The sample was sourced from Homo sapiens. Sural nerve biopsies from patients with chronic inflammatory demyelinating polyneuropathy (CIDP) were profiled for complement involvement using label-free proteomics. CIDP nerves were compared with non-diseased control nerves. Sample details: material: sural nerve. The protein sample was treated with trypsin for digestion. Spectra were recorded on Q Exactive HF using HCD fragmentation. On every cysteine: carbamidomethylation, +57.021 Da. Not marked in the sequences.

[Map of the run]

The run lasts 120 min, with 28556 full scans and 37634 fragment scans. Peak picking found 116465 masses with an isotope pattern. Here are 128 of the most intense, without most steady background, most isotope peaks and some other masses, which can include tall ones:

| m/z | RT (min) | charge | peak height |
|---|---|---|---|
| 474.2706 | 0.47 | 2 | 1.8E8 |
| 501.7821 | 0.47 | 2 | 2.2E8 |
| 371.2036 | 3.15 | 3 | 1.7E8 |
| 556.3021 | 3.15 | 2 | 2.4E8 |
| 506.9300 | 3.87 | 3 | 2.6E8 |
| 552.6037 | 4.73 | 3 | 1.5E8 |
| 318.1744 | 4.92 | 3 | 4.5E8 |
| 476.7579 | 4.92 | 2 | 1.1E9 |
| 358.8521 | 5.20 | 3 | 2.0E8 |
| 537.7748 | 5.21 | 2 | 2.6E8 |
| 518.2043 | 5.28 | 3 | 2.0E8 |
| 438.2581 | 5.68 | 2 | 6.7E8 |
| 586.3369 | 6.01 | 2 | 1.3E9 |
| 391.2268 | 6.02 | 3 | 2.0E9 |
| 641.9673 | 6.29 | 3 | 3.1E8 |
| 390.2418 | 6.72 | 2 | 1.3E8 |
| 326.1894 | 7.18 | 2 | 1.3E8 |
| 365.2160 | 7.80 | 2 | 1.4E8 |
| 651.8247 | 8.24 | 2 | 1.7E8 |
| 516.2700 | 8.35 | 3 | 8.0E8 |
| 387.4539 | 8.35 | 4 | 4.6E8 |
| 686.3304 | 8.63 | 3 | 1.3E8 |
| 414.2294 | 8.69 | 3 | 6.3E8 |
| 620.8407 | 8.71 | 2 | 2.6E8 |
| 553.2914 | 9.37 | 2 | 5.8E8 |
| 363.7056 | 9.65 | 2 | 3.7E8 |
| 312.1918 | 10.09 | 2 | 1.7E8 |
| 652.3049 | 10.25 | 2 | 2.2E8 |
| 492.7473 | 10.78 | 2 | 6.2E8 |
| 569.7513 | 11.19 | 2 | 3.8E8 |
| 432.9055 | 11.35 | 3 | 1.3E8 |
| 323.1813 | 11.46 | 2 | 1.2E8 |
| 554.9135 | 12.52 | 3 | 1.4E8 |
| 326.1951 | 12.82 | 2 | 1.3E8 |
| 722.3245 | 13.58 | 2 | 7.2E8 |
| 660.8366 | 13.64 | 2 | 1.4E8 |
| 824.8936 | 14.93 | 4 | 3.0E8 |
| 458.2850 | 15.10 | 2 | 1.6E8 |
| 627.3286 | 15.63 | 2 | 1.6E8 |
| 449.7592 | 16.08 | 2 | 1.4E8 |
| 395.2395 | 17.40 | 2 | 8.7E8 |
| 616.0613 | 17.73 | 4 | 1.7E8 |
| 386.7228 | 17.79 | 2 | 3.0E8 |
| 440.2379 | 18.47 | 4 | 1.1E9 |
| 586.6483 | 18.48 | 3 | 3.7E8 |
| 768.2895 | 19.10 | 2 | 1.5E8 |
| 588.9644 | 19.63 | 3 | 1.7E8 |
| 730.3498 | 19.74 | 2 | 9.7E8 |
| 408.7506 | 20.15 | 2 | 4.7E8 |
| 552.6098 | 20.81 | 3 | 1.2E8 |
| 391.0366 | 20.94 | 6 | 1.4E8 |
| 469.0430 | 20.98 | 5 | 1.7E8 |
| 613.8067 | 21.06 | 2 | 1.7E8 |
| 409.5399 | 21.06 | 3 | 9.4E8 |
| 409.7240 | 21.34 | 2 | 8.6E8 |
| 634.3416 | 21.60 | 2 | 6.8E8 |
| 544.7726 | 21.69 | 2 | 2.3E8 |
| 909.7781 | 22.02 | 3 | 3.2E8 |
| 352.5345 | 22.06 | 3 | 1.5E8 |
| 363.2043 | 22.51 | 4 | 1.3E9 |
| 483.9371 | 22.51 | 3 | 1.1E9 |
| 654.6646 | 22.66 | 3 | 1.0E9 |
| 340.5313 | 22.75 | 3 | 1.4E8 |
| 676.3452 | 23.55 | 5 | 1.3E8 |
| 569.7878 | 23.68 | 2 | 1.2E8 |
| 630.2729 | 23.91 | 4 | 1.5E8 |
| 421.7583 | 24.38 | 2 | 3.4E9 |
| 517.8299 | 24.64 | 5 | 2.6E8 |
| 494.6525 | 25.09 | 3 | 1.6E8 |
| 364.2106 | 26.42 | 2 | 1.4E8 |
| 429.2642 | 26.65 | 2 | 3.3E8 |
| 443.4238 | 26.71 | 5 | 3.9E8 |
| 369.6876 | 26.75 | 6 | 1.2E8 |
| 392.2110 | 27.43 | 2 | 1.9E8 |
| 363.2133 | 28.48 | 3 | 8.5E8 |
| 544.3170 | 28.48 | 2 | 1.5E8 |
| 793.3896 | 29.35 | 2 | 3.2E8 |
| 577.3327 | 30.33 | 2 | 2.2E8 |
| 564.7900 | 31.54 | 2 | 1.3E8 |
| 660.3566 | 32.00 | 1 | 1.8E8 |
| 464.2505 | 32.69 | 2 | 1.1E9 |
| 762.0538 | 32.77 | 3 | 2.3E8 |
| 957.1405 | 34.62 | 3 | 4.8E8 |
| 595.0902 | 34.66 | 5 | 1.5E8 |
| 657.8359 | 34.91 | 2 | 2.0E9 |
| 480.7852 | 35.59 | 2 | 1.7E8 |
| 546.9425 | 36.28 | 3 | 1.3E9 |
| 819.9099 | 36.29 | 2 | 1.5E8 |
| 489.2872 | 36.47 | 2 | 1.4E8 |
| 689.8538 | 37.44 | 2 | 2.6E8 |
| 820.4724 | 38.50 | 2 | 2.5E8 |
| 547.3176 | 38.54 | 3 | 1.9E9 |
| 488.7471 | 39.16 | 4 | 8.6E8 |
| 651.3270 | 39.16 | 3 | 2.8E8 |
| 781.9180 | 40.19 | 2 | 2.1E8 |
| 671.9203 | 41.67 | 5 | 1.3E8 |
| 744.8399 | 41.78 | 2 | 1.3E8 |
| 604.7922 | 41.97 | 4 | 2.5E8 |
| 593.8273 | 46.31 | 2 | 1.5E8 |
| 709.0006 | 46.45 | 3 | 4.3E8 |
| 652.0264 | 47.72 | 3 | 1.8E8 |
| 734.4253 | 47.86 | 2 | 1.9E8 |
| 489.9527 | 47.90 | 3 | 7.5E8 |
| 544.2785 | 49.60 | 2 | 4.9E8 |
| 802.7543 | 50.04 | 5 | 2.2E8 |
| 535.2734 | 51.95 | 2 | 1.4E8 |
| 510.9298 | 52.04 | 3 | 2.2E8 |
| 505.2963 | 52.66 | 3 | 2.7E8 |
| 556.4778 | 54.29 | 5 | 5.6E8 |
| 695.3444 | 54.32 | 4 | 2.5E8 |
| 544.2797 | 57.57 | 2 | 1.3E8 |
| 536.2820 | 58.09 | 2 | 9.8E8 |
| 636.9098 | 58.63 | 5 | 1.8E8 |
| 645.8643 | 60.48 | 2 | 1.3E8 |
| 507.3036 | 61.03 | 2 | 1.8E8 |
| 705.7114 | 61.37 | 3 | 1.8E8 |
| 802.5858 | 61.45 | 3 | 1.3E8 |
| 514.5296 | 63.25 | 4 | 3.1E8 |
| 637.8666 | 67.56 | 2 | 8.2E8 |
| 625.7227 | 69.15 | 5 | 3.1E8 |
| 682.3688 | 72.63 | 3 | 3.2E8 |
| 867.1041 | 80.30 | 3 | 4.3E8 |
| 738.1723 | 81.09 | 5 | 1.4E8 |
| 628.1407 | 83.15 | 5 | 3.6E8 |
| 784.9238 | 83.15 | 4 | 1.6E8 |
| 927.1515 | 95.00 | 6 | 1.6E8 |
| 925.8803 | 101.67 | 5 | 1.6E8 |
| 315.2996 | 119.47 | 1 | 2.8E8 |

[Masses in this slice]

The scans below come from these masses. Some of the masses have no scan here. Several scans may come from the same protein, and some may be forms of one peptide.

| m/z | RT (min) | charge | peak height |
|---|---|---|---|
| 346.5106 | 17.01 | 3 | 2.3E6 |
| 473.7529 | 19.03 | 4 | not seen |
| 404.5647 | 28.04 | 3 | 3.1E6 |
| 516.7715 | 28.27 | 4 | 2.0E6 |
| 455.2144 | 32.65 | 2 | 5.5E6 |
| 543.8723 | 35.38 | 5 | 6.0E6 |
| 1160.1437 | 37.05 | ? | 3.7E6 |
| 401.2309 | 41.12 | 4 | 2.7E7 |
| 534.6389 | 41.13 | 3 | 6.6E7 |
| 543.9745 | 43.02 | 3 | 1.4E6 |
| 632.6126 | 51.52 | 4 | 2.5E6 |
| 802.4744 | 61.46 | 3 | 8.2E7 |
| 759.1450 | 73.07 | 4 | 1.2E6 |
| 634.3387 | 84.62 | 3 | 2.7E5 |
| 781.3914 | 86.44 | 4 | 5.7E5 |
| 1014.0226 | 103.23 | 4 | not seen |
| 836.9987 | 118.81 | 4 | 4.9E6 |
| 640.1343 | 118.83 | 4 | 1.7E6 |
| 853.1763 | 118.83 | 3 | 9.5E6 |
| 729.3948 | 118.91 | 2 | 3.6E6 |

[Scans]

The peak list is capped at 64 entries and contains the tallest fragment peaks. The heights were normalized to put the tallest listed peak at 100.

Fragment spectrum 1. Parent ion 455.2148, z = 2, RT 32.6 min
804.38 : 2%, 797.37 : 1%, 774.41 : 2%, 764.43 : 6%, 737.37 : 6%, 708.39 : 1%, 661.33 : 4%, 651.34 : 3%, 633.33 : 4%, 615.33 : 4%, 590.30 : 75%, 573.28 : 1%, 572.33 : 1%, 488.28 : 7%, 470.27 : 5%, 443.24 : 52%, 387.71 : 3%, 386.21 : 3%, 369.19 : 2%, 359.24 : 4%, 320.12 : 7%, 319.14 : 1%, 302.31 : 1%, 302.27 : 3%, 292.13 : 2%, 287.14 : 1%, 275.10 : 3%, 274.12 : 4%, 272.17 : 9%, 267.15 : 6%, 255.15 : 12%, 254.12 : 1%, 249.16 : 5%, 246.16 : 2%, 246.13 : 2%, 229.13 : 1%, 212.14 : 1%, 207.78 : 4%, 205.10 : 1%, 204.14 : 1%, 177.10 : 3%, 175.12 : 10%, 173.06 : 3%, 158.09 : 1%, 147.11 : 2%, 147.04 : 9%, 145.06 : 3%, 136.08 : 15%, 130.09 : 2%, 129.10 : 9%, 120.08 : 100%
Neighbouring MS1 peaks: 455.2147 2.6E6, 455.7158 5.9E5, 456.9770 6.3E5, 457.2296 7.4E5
Fragment assignments:
175.12 y1 +R
272.17 y2 +P
386.21 y3 +N
443.24 y4 +G
590.30 y5 +F
737.37 y6 +F
369.19 y6 2+
173.06 b2 +DG
320.12 b3 +F
158.09 y1-NH3
255.15 y2-NH3
573.28 y5-NH3
287.14 y5-NH3 2+
145.06 a2
292.13 a3
177.10 int. GF-CO
205.10 int. GF
319.14 int. FGN
120.08 imm(F)
Best candidate: DGFFGNPR
Confidence: very strong, 99%
From: Immunoglobulin heavy constant mu (IGHM, P01871) (or a close relative)

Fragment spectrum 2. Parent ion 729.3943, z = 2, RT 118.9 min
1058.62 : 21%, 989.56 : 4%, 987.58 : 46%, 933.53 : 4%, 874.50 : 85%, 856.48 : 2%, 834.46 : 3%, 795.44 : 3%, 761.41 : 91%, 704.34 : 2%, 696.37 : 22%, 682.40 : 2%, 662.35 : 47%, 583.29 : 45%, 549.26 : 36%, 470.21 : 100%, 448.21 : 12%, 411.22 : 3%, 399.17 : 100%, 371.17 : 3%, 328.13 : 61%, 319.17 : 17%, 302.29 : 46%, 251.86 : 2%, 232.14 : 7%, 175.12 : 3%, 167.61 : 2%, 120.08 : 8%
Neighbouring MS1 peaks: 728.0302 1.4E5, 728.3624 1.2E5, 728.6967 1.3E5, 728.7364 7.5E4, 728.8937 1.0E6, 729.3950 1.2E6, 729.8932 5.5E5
Fragment assignments: no assignments
Best candidate: no confident match

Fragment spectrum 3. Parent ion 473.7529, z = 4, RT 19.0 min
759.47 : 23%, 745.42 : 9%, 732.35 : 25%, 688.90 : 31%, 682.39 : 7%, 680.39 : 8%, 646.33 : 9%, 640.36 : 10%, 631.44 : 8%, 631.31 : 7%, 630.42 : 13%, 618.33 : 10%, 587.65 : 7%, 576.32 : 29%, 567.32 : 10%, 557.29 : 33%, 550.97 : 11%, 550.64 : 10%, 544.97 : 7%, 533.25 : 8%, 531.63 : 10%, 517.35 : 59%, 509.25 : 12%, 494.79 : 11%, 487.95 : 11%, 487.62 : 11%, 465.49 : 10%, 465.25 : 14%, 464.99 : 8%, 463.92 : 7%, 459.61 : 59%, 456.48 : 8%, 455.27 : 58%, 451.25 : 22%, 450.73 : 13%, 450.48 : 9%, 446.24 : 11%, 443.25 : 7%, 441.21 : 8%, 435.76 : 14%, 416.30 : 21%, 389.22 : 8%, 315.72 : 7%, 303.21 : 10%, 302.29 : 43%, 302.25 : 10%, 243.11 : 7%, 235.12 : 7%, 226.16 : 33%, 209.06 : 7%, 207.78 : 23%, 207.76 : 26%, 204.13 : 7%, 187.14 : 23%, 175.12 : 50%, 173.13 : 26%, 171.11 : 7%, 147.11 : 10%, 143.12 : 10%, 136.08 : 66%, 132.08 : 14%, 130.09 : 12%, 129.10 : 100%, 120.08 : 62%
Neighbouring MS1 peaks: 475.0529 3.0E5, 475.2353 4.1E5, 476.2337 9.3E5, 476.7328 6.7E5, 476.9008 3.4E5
Fragment assignments:
175.12 y1 +R
303.21 y2 +K
416.30 y3 +L
517.35 y4 +T
630.42 y5 +L
315.72 y5 2+
759.47 y6 +E
494.79 y8 2+ +TQ
576.32 y9 2+ +Y
640.36 y10 2+ +K
688.90 y11 2+ +P
459.61 y11 3+
531.63 y13 3+ +SE
550.64 y14 3+ +G
243.11 b2 +NQ
435.76 y7-NH3 2+
567.32 y9-H2O 2+
680.39 y11-NH3 2+
389.22 int. PKY
618.33 int. PKYTQ
136.08 imm(Y)
550.97 y14 3+ iso1
Best candidate: NQGSEPKYTQELTLKR
Confidence: very strong, 99%
From: Integrin alpha-6 (ITGA6, P23229)

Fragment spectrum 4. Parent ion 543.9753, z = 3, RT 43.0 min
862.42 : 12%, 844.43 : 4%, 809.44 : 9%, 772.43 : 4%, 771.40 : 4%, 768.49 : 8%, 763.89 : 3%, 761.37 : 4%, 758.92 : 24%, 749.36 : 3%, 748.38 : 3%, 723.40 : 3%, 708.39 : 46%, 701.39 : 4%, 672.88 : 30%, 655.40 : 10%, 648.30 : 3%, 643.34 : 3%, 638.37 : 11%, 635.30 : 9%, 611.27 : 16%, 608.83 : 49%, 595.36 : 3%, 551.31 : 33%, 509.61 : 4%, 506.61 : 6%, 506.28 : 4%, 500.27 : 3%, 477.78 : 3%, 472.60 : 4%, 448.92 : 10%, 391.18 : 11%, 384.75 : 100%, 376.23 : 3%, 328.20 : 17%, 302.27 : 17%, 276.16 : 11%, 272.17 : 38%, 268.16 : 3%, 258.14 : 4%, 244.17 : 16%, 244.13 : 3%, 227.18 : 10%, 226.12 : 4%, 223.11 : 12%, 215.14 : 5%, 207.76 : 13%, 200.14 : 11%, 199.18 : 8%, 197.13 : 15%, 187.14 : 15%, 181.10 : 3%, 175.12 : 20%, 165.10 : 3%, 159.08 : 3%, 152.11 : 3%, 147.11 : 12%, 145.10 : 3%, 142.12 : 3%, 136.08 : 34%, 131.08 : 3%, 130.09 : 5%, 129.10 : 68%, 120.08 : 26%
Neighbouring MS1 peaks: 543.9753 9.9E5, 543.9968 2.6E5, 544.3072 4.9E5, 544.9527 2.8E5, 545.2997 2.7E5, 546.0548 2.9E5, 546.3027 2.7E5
Fragment assignments:
175.12 y1 +R
655.40 y5
328.20 y5 2+
768.49 y6 +I
384.75 y6 2+
477.78 y8 2+ +AD
551.31 y9 2+ +F
608.83 y10 2+ +D
672.88 y11 2+ +K
448.92 y11 3+
708.39 y12 2+ +A
472.60 y12 3+
758.92 y13 2+ +T
506.28 y13 3+
215.14 b2 +LT
862.42 b8
638.37 y5-NH3
376.23 y6-NH3 2+
197.13 b2-H2O
268.16 b3-H2O
187.14 a2
200.14 int. AK
244.13 int. KD
120.08 imm(F)
506.61 y13 3+ iso1
Best candidate: LTAKDFADIPNLRR
Confidence: very strong, 99%
From: Mimecan (OGN, P20774)

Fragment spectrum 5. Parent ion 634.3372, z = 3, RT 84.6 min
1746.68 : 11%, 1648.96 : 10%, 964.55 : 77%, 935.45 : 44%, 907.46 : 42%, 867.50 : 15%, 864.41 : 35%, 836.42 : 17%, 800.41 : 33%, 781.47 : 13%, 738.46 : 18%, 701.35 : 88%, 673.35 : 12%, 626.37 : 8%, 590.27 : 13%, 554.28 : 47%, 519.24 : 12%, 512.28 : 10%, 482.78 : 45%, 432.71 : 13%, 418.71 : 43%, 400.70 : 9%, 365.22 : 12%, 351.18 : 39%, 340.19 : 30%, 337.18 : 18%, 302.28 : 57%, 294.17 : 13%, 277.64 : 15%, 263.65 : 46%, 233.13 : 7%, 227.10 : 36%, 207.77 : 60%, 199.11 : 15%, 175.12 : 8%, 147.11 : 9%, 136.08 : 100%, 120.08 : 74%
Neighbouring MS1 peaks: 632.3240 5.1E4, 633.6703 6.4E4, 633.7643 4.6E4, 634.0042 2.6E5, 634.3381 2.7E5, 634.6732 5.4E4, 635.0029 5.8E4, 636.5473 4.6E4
Fragment assignments: no assignments
Best candidate: none found

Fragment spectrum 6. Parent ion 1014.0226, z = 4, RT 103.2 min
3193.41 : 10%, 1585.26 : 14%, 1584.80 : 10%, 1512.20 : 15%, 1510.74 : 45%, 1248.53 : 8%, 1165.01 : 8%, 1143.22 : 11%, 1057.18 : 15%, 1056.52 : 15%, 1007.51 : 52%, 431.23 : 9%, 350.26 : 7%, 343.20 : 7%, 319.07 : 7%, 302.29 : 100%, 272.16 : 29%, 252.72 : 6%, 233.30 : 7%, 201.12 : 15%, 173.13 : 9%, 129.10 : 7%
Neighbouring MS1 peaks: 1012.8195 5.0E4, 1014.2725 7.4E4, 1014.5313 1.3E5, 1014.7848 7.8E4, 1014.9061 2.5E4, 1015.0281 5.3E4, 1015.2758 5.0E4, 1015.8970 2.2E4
Fragment assignments: no assignments
Best candidate: no confident match

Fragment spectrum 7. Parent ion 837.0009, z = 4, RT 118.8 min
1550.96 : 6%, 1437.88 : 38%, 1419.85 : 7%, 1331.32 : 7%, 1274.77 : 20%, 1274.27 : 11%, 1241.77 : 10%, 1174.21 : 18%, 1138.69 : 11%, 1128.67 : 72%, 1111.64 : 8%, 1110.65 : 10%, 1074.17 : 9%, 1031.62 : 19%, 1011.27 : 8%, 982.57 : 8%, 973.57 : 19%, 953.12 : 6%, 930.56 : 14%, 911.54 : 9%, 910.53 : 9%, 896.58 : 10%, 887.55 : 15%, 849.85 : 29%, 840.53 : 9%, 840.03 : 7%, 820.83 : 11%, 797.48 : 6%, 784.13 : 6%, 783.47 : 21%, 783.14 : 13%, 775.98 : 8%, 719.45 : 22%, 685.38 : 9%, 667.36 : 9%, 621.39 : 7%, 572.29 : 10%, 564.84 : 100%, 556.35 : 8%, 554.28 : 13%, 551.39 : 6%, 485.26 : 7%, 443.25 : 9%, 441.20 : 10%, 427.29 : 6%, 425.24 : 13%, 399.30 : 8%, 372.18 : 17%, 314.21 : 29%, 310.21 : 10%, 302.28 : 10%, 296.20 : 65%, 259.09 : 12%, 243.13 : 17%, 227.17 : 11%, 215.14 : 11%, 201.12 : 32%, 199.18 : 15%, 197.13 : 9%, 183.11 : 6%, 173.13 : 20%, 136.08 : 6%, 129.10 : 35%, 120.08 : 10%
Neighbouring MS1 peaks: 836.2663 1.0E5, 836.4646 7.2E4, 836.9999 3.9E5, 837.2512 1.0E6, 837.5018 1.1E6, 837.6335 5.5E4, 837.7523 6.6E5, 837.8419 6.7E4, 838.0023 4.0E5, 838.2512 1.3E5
Fragment assignments:
1031.62 y9
1128.67 y10 +P
564.84 y10 2+
1241.77 y11 +L
621.39 y11 2+
1437.88 y13 +PV
719.45 y13 2+
1550.96 y14 +L
775.98 y14 2+
840.03 y15 2+ +K
896.58 y16 2+ +L
953.12 y17 2+ +L
1074.17 y19 2+ +NQ
1138.69 y20 2+ +E
1174.21 y21 2+ +A
783.14 y21 3+
820.83 y22 3+ +L
1274.27 y23 2+ +S
849.85 y23 3+
887.55 y24 3+ +L
930.56 y25 3+ +E
973.57 y26 3+ +E
1011.27 y27 3+ +L
201.12 b2 +LS
314.21 b3 +L
427.29 b4 +L
685.38 b6 +EE
129.10 y1-H2O
1110.65 y10-H2O
1111.64 y10-NH3
1419.85 y13-H2O
183.11 b2-H2O
296.20 b3-H2O
667.36 b6-H2O
173.13 a2
399.30 a4
197.13 int. PV
199.18 int. LL-CO
215.14 int. LT
227.17 int. LL
243.13 int. LE
259.09 int. EE
310.21 int. LPV
372.18 int. LEE
443.25 int. SLLE
485.26 int. LLEE
120.08 imm(F)
783.47 y21 3+ iso1
840.53 y15 2+ iso1
1274.77 y23 2+ iso1
Best candidate: LSLLEELSLAENQLLKLPVLPPKLTLFNAK
Confidence: very strong, 99%
From: Mimecan (OGN, P20774)

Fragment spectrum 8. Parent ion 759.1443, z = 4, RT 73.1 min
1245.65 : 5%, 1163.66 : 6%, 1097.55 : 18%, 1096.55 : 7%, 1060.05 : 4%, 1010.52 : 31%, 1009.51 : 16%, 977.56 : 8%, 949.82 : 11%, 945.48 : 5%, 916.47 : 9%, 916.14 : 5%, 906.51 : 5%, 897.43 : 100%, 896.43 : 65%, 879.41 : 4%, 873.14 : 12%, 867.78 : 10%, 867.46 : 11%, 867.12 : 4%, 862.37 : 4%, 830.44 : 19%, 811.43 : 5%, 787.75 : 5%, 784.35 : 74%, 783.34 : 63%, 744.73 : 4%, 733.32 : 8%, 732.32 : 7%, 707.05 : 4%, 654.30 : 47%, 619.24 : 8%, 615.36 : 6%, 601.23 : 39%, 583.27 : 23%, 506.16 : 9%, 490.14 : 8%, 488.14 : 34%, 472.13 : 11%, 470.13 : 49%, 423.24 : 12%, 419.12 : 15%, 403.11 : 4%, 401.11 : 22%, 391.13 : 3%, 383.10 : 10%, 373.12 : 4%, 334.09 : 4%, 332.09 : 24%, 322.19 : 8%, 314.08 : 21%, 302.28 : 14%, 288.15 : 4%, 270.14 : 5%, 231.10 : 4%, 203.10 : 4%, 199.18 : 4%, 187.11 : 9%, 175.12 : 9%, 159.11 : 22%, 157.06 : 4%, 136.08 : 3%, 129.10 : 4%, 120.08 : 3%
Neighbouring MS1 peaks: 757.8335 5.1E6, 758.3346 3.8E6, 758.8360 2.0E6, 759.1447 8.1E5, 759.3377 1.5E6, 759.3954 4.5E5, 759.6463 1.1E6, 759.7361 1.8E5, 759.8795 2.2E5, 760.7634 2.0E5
Fragment assignments:
175.12 y1 +R
615.36 y6
906.51 y8 +YK
977.56 y9 +A
1163.66 y11 +SV
1060.05 y19 2+
707.05 y19 3+
744.73 y20 3+ +L
787.75 y21 3+ +E
811.43 y22 3+ +A
830.44 y23 3+ +G
873.14 y24 3+ +Q
916.14 y25 3+ +E
949.82 y26 3+ +T
187.11 b2 +SV
288.15 b3 +T
879.41 b16 2+
270.14 b3-H2O
784.35 b8-H2O
897.43 b9-H2O
159.11 a2
136.08 imm(Y)
916.47 y25 3+ iso1
Best candidate: SVTEQGAELSNEERNLLSVAYKNVVGAR
Confidence: very strong, 99%
From: 14-3-3 protein zeta/delta (YWHAZ, P63104)

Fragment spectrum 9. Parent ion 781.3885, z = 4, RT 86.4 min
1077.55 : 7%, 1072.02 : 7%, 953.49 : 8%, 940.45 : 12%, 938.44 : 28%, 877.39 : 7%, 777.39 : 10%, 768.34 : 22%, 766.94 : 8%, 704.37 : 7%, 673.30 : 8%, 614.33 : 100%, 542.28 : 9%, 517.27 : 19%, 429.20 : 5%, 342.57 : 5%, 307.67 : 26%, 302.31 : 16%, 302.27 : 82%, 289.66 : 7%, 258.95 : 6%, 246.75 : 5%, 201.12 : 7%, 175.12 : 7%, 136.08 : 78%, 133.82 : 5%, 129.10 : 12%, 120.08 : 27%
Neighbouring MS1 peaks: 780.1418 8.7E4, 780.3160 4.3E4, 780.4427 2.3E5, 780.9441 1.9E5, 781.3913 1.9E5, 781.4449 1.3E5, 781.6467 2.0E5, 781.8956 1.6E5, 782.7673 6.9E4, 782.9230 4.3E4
Fragment assignments:
175.12 y1 +R
517.27 y5
614.33 y6 +P
307.67 y6 2+
777.39 y7 +Y
940.45 y8 +Y
429.20 b4
542.28 b5 +L
120.08 imm(F)
136.08 imm(Y)
Best candidate: GLEELVKQ(+0.98)KDFLDGVYAFEYYPSTPGR
Confidence: weak, 60%
Not ruled out: GLEELVKQKDFLDGVYAFEYYPSTPGR picked at isotope +1 - very weak, 30%
The 1 Da shift has two readings: isotope or deamidation.
From: Filamin-B (FLNB, O75369)

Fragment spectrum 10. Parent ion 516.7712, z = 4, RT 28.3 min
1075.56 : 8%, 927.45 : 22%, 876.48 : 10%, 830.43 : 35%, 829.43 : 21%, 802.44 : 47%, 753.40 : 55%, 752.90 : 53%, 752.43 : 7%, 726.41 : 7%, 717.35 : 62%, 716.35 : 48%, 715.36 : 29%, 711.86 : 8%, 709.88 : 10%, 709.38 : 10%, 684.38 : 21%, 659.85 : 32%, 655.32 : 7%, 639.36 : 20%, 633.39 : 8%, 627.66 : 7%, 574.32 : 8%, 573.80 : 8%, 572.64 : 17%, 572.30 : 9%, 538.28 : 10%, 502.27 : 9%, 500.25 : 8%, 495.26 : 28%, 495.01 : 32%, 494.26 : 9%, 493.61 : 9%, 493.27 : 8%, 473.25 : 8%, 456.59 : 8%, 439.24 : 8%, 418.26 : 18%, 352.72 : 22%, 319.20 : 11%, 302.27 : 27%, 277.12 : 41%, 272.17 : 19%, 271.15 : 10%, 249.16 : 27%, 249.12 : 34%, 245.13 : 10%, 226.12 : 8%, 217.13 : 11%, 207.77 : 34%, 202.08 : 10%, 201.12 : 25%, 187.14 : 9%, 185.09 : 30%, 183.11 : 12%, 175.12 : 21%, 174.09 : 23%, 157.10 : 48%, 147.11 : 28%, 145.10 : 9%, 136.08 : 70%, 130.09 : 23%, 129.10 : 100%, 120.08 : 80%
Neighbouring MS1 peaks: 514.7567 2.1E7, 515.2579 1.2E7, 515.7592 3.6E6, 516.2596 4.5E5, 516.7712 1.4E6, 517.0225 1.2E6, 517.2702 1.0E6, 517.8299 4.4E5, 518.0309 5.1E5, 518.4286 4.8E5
Fragment assignments:
147.11 y1 +K
319.20 y3 +TA
418.26 y4 +V
633.39 y6 +SK
352.72 y7 2+ +A
876.48 y9 +GD
1075.56 y11 +AQ
659.85 y13 2+ +DK
709.38 y14 2+ +V
473.25 y14 3+
752.90 y15 2+ +S
502.27 y15 3+
802.44 y16 2+ +V
495.01 y19 4+ +PFE
185.09 b2 +SP
716.35 b14 2+
129.10 y1-H2O
130.09 y1-NH3
201.12 y2-NH3
494.26 y10-NH3 2+
157.10 a2
120.08 imm(F)
495.26 y19 4+ iso1
709.88 y14 2+ iso1
753.40 y15 2+ iso1
Best candidate: SPFEVSVDKAQGDASKVTAK
Confidence: very strong, 99%
From: Filamin-B (FLNB, O75369)

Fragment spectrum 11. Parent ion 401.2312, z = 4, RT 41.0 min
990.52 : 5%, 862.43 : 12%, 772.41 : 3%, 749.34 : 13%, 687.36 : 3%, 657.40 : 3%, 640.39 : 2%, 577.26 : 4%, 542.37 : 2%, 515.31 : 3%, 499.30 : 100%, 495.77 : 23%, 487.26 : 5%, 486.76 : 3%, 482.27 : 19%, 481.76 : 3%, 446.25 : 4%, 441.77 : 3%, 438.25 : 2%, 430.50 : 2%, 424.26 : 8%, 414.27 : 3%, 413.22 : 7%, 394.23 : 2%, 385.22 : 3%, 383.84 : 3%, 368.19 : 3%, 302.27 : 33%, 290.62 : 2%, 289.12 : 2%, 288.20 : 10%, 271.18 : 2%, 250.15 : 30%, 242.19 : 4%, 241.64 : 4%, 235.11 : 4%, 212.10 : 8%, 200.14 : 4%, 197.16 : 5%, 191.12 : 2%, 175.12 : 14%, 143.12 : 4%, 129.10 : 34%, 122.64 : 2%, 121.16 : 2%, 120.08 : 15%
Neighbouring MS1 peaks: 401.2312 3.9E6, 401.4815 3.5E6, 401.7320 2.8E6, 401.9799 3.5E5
Fragment assignments:
175.12 y1 +R
288.20 y2 +L
499.30 y4 +PN
250.15 y4 2+
242.19 b2 +KL
414.27 b4 +TA
542.37 b5 +K
657.40 b6 +D
438.25 b8 2+ +FA
990.52 b9 +D
495.77 b9 2+
271.18 y2-NH3
385.22 y3-NH3
482.27 y4-NH3
241.64 y4-NH3 2+
394.23 b7-NH3 2+
486.76 b9-H2O 2+
487.26 b9-NH3 2+
200.14 int. AK
212.10 int. PN
120.08 imm(F)
Best candidate: KLTAKDFADIPNLR
Confidence: very strong, 99%
From: Mimecan (OGN, P20774)

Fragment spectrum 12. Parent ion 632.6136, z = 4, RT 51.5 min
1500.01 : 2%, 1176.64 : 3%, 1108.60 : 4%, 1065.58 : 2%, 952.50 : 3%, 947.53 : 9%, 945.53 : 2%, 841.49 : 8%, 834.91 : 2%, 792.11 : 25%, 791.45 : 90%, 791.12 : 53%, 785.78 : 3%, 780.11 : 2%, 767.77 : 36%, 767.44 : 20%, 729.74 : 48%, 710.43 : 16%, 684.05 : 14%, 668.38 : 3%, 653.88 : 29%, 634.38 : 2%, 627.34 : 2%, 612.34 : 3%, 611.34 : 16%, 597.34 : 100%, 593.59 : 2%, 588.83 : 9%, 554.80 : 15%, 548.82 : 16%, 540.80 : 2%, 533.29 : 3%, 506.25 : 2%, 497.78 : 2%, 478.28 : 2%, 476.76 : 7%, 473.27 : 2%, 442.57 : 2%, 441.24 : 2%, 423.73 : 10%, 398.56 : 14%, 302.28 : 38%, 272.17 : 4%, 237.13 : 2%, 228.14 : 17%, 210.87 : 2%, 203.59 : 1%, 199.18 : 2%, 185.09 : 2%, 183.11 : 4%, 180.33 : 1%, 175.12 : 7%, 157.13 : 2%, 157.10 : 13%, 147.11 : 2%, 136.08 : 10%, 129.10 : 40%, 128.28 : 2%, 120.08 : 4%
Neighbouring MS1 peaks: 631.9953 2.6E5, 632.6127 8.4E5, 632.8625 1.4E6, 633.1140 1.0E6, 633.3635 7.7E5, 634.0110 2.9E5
Fragment assignments:
175.12 y1 +R
548.82 y9 2+
597.34 y10 2+ +P
398.56 y10 3+
653.88 y11 2+ +L
710.43 y12 2+ +L
841.49 y14 2+ +VY
947.53 y16 2+ +PD
684.05 y17 3+ +R
729.74 y18 3+ +H
767.44 y19 3+ +L
791.12 y20 3+ +A
593.59 y20 4+
157.10 b2 +GV
228.14 b3 +A
478.28 b5 +LH
634.38 b6 +R
423.73 b8 2+ +PD
945.53 b9 +V
473.27 b9 2+
1108.60 b10 +Y
554.80 b10 2+
611.34 b11 2+ +L
1176.64 y10-NH3
588.83 y10-NH3 2+
791.45 b15-H2O 2+
129.10 a2
506.25 int. HRPD
136.08 imm(Y)
767.77 y19 3+ iso1
Best candidate: GVALHRPDVYLLPPAREQLNLR
Confidence: very strong, 99%
From: Immunoglobulin heavy constant mu (IGHM, P01871) (or a close relative)

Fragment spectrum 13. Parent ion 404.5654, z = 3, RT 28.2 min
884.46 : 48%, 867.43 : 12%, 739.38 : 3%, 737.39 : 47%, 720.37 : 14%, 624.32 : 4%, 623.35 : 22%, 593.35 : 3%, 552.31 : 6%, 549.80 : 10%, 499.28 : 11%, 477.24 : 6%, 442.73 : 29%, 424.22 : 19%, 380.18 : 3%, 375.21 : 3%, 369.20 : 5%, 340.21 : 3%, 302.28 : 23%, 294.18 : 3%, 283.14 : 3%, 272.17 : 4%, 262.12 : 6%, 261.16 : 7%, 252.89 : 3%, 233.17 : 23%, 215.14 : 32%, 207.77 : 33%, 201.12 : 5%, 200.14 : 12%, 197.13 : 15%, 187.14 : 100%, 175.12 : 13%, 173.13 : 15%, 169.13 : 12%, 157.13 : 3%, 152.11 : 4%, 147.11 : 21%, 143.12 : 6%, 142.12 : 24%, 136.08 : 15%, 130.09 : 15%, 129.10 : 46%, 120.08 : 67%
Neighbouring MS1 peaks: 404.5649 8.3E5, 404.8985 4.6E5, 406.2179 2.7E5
Fragment assignments:
147.11 y1 +K
261.16 y2 +N
424.22 y3 +Y
552.31 y4 +K
623.35 y5 +A
737.39 y6 +N
369.20 y6 2+
884.46 y7 +F
442.73 y7 2+
499.28 y8 2+ +L
549.80 y9 2+ +T
215.14 b2 +LT
129.10 y1-H2O
130.09 y1-NH3
720.37 y6-NH3
867.43 y7-NH3
197.13 b2-H2O
187.14 a2
200.14 int. AK
262.12 int. FN
477.24 int. NAKY
120.08 imm(F)
136.08 imm(Y)
Best candidate: LTLFNAKYNK
Confidence: very strong, 99%
From: Mimecan (OGN, P20774)

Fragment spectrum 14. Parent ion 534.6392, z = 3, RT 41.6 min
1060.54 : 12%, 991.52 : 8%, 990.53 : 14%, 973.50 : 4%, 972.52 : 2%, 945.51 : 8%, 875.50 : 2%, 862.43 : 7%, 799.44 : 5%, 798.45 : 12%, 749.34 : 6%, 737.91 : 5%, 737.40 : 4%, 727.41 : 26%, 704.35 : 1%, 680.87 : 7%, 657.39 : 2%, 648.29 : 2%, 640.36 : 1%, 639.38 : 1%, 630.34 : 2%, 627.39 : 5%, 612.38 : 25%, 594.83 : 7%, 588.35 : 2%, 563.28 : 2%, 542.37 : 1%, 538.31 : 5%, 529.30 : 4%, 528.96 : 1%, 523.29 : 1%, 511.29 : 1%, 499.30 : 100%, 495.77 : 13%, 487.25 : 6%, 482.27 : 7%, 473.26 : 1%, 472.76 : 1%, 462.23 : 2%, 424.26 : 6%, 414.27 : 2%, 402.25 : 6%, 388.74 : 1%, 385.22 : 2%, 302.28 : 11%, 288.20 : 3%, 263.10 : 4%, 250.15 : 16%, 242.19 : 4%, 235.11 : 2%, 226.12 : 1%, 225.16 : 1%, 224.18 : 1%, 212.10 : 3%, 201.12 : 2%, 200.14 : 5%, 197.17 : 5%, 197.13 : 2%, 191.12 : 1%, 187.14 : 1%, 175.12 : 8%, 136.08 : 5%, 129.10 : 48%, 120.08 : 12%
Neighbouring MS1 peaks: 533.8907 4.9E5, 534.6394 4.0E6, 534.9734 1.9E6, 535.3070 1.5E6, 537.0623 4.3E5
Same neutral mass as scan 11, at another charge. The peaks in common include scan 11's b5, b6, b9, b9 2+, y1, y2, y4 and y4 2+.
Fragment assignments:
175.12 y1 +R
288.20 y2 +L
402.25 y3 +N
499.30 y4 +P
250.15 y4 2+
612.38 y5 +I
727.41 y6 +D
798.45 y7 +A
945.51 y8 +F
473.26 y8 2+
1060.54 y9 +D
594.83 y10 2+ +K
630.34 y11 2+ +A
680.87 y12 2+ +T
737.40 y13 2+ +L
242.19 b2 +KL
414.27 b4 +TA
542.37 b5 +K
657.39 b6 +D
875.50 b8 +FA
990.53 b9 +D
495.77 b9 2+
385.22 y3-NH3
482.27 y4-NH3
224.18 b2-H2O
225.16 b2-NH3
639.38 b6-H2O
640.36 b6-NH3
972.52 b9-H2O
973.50 b9-NH3
487.25 b9-NH3 2+
528.96 precursor-NH3 3+
200.14 int. AK
212.10 int. PN
235.11 int. DF-CO
263.10 int. DF
462.23 int. AKDF
120.08 imm(F)
737.91 y13 2+ iso1
Best candidate: KLTAKDFADIPNLR
Confidence: very strong, 99%
From: Mimecan (OGN, P20774)

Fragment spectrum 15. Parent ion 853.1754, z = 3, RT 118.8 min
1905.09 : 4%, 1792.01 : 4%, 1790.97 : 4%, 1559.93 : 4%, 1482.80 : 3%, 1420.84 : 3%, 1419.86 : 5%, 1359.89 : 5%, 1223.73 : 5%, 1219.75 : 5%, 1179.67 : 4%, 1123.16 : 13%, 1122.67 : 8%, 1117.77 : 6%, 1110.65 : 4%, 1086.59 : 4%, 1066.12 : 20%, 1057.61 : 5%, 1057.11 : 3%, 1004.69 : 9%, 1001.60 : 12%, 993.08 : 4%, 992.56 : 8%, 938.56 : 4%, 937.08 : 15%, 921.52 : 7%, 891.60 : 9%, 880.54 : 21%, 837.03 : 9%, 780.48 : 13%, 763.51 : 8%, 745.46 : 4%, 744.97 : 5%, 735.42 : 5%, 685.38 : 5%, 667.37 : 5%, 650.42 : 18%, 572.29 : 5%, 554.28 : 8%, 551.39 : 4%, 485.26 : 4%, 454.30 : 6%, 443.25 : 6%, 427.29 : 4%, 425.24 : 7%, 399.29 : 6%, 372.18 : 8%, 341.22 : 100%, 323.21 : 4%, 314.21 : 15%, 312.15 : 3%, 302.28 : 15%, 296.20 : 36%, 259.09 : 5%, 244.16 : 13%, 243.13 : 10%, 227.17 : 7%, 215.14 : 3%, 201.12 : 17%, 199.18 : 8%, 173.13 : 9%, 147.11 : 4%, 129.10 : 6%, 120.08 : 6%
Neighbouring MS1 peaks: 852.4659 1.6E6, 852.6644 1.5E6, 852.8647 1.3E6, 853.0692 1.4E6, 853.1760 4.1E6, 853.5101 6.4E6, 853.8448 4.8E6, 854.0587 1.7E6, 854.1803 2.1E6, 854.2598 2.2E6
Relative to scan 7, this peptide measures about 787.47 Da lighter. Shared peaks include scan 7's b2, b3, b4 and b6. Shifted by that mass, divided by the ion's charge: that scan's y11 to 454.30 (y4 here), y13 to 650.42 (y6 here), y20 2+ to 744.97 (y13 2+ here), y21 2+ to 780.48 (y14 2+ here), y23 2+ to 880.54 (y16 2+ here).
Fragment assignments:
147.11 y1 +K
244.16 y2 +P
341.22 y3 +P
454.30 y4 +L
650.42 y6 +PV
763.51 y7 +L
891.60 y8 +K
1004.69 y9 +L
1117.77 y10 +L
744.97 y13 2+ +ENQ
780.48 y14 2+ +A
837.03 y15 2+ +L
880.54 y16 2+ +S
937.08 y17 2+ +L
1001.60 y18 2+ +E
1066.12 y19 2+ +E
1122.67 y20 2+ +L
201.12 b2 +LS
314.21 b3 +L
427.29 b4 +L
685.38 b6 +EE
129.10 y1-H2O
323.21 y3-H2O
993.08 y18-NH3 2+
1057.11 y19-H2O 2+
1057.61 y19-NH3 2+
296.20 b3-H2O
667.37 b6-H2O
173.13 a2
399.29 a4
199.18 int. LL-CO
215.14 int. LE-CO
227.17 int. LL
243.13 int. LE
259.09 int. EE
372.18 int. LEE
443.25 int. SLLE
485.26 int. LLEE
Best candidate: LSLLEELSLAENQLLKLPVLPPK
Confidence: very strong, 99%
From: Mimecan (OGN, P20774)

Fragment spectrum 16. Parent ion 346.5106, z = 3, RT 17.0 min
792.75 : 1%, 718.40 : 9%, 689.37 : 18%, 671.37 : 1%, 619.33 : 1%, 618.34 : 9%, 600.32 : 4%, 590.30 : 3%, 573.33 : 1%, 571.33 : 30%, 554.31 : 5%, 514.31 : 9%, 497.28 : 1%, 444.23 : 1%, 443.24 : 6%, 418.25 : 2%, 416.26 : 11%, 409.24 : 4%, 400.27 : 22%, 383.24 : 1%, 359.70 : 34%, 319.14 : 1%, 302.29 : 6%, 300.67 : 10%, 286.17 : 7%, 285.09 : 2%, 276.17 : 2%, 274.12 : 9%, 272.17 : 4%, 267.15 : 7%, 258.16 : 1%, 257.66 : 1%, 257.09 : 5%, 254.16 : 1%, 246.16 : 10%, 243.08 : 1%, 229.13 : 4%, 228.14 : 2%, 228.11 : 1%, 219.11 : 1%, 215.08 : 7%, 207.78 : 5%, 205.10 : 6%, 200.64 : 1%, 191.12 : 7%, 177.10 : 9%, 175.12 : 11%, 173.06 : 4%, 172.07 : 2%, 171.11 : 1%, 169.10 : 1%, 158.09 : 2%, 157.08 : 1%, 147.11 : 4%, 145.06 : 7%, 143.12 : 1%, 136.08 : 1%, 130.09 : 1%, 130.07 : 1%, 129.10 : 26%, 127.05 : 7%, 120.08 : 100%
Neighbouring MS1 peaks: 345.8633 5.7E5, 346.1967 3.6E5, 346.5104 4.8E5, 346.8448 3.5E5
Compared with scan 1, this peptide measures about 128.09 Da heavier. The peaks in common include that scan's b2. Shifted by that mass: scan 1's y2 to 400.27 (y3 here), y3 to 514.31 (y4 here), y4 to 571.33 (y5 here), y5 to 718.40 (y6 here).
Fragment assignments:
147.11 y1 +K
400.27 y3 +PR
200.64 y3 2+
514.31 y4 +N
257.66 y4 2+
571.33 y5 +G
286.17 y5 2+
718.40 y6 +F
359.70 y6 2+
173.06 b2 +DG
129.10 y1-H2O
130.09 y1-NH3
383.24 y3-NH3
497.28 y4-NH3
554.31 y5-NH3
145.06 a2
172.07 int. GN
177.10 int. GF-CO
205.10 int. GF
254.16 int. PR
319.14 int. FGN
120.08 imm(F)
Best candidate: DGFFGNPRK
Confidence: very strong, 99%
From: Immunoglobulin heavy constant mu (IGHM, P01871) (or a close relative)

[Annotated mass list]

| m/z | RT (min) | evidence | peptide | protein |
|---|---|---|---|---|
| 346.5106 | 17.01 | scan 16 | DGFFGNPRK | IGHM (or a close relative) |
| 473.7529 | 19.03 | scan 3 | NQGSEPKYTQELTLKR | ITGA6 |
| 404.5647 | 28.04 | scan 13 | LTLFNAKYNK | OGN |
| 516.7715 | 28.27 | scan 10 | SPFEVSVDKAQGDASKVTAK | FLNB |
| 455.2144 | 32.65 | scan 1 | DGFFGNPR | IGHM (or a close relative) |
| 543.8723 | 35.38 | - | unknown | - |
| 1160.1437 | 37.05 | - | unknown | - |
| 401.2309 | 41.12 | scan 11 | KLTAKDFADIPNLR | OGN |
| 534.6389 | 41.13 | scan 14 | KLTAKDFADIPNLR | OGN |
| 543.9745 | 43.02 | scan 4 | LTAKDFADIPNLRR | OGN |
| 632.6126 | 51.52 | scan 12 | GVALHRPDVYLLPPAREQLNLR | IGHM (or a close relative) |
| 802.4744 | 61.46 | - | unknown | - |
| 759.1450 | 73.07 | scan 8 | SVTEQGAELSNEERNLLSVAYKNVVGAR | YWHAZ |
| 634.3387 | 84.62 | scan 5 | unknown | - |
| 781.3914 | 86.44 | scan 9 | GLEELVKQ(+0.98)KDFLDGVYAFEYYPSTPGR (uncertain) | FLNB |
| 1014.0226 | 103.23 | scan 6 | unknown | - |
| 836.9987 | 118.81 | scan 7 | LSLLEELSLAENQLLKLPVLPPKLTLFNAK | OGN |
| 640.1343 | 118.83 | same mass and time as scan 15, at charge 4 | LSLLEELSLAENQLLKLPVLPPK | OGN |
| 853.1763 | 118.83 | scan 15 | LSLLEELSLAENQLLKLPVLPPK | OGN |
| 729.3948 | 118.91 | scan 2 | unknown | - |

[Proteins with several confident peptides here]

- Scans 1, 12 and 16: 3 peptides of Immunoglobulin heavy constant mu (IGHM, P01871). These scans cover residues 121-129 and 323-344 of its 474 residues. Each could also come from a close relative.
- Scans 4, 7, 11, 13, 14 and 15: 5 peptides of Mimecan (OGN, P20774). These scans cover residues 133-147 and 166-198 of its 298 residues.
- Scans 9 and 10: 2 peptides of Filamin-B (FLNB, O75369). These scans cover residues 341-360 and 496-522 of its 2602 residues.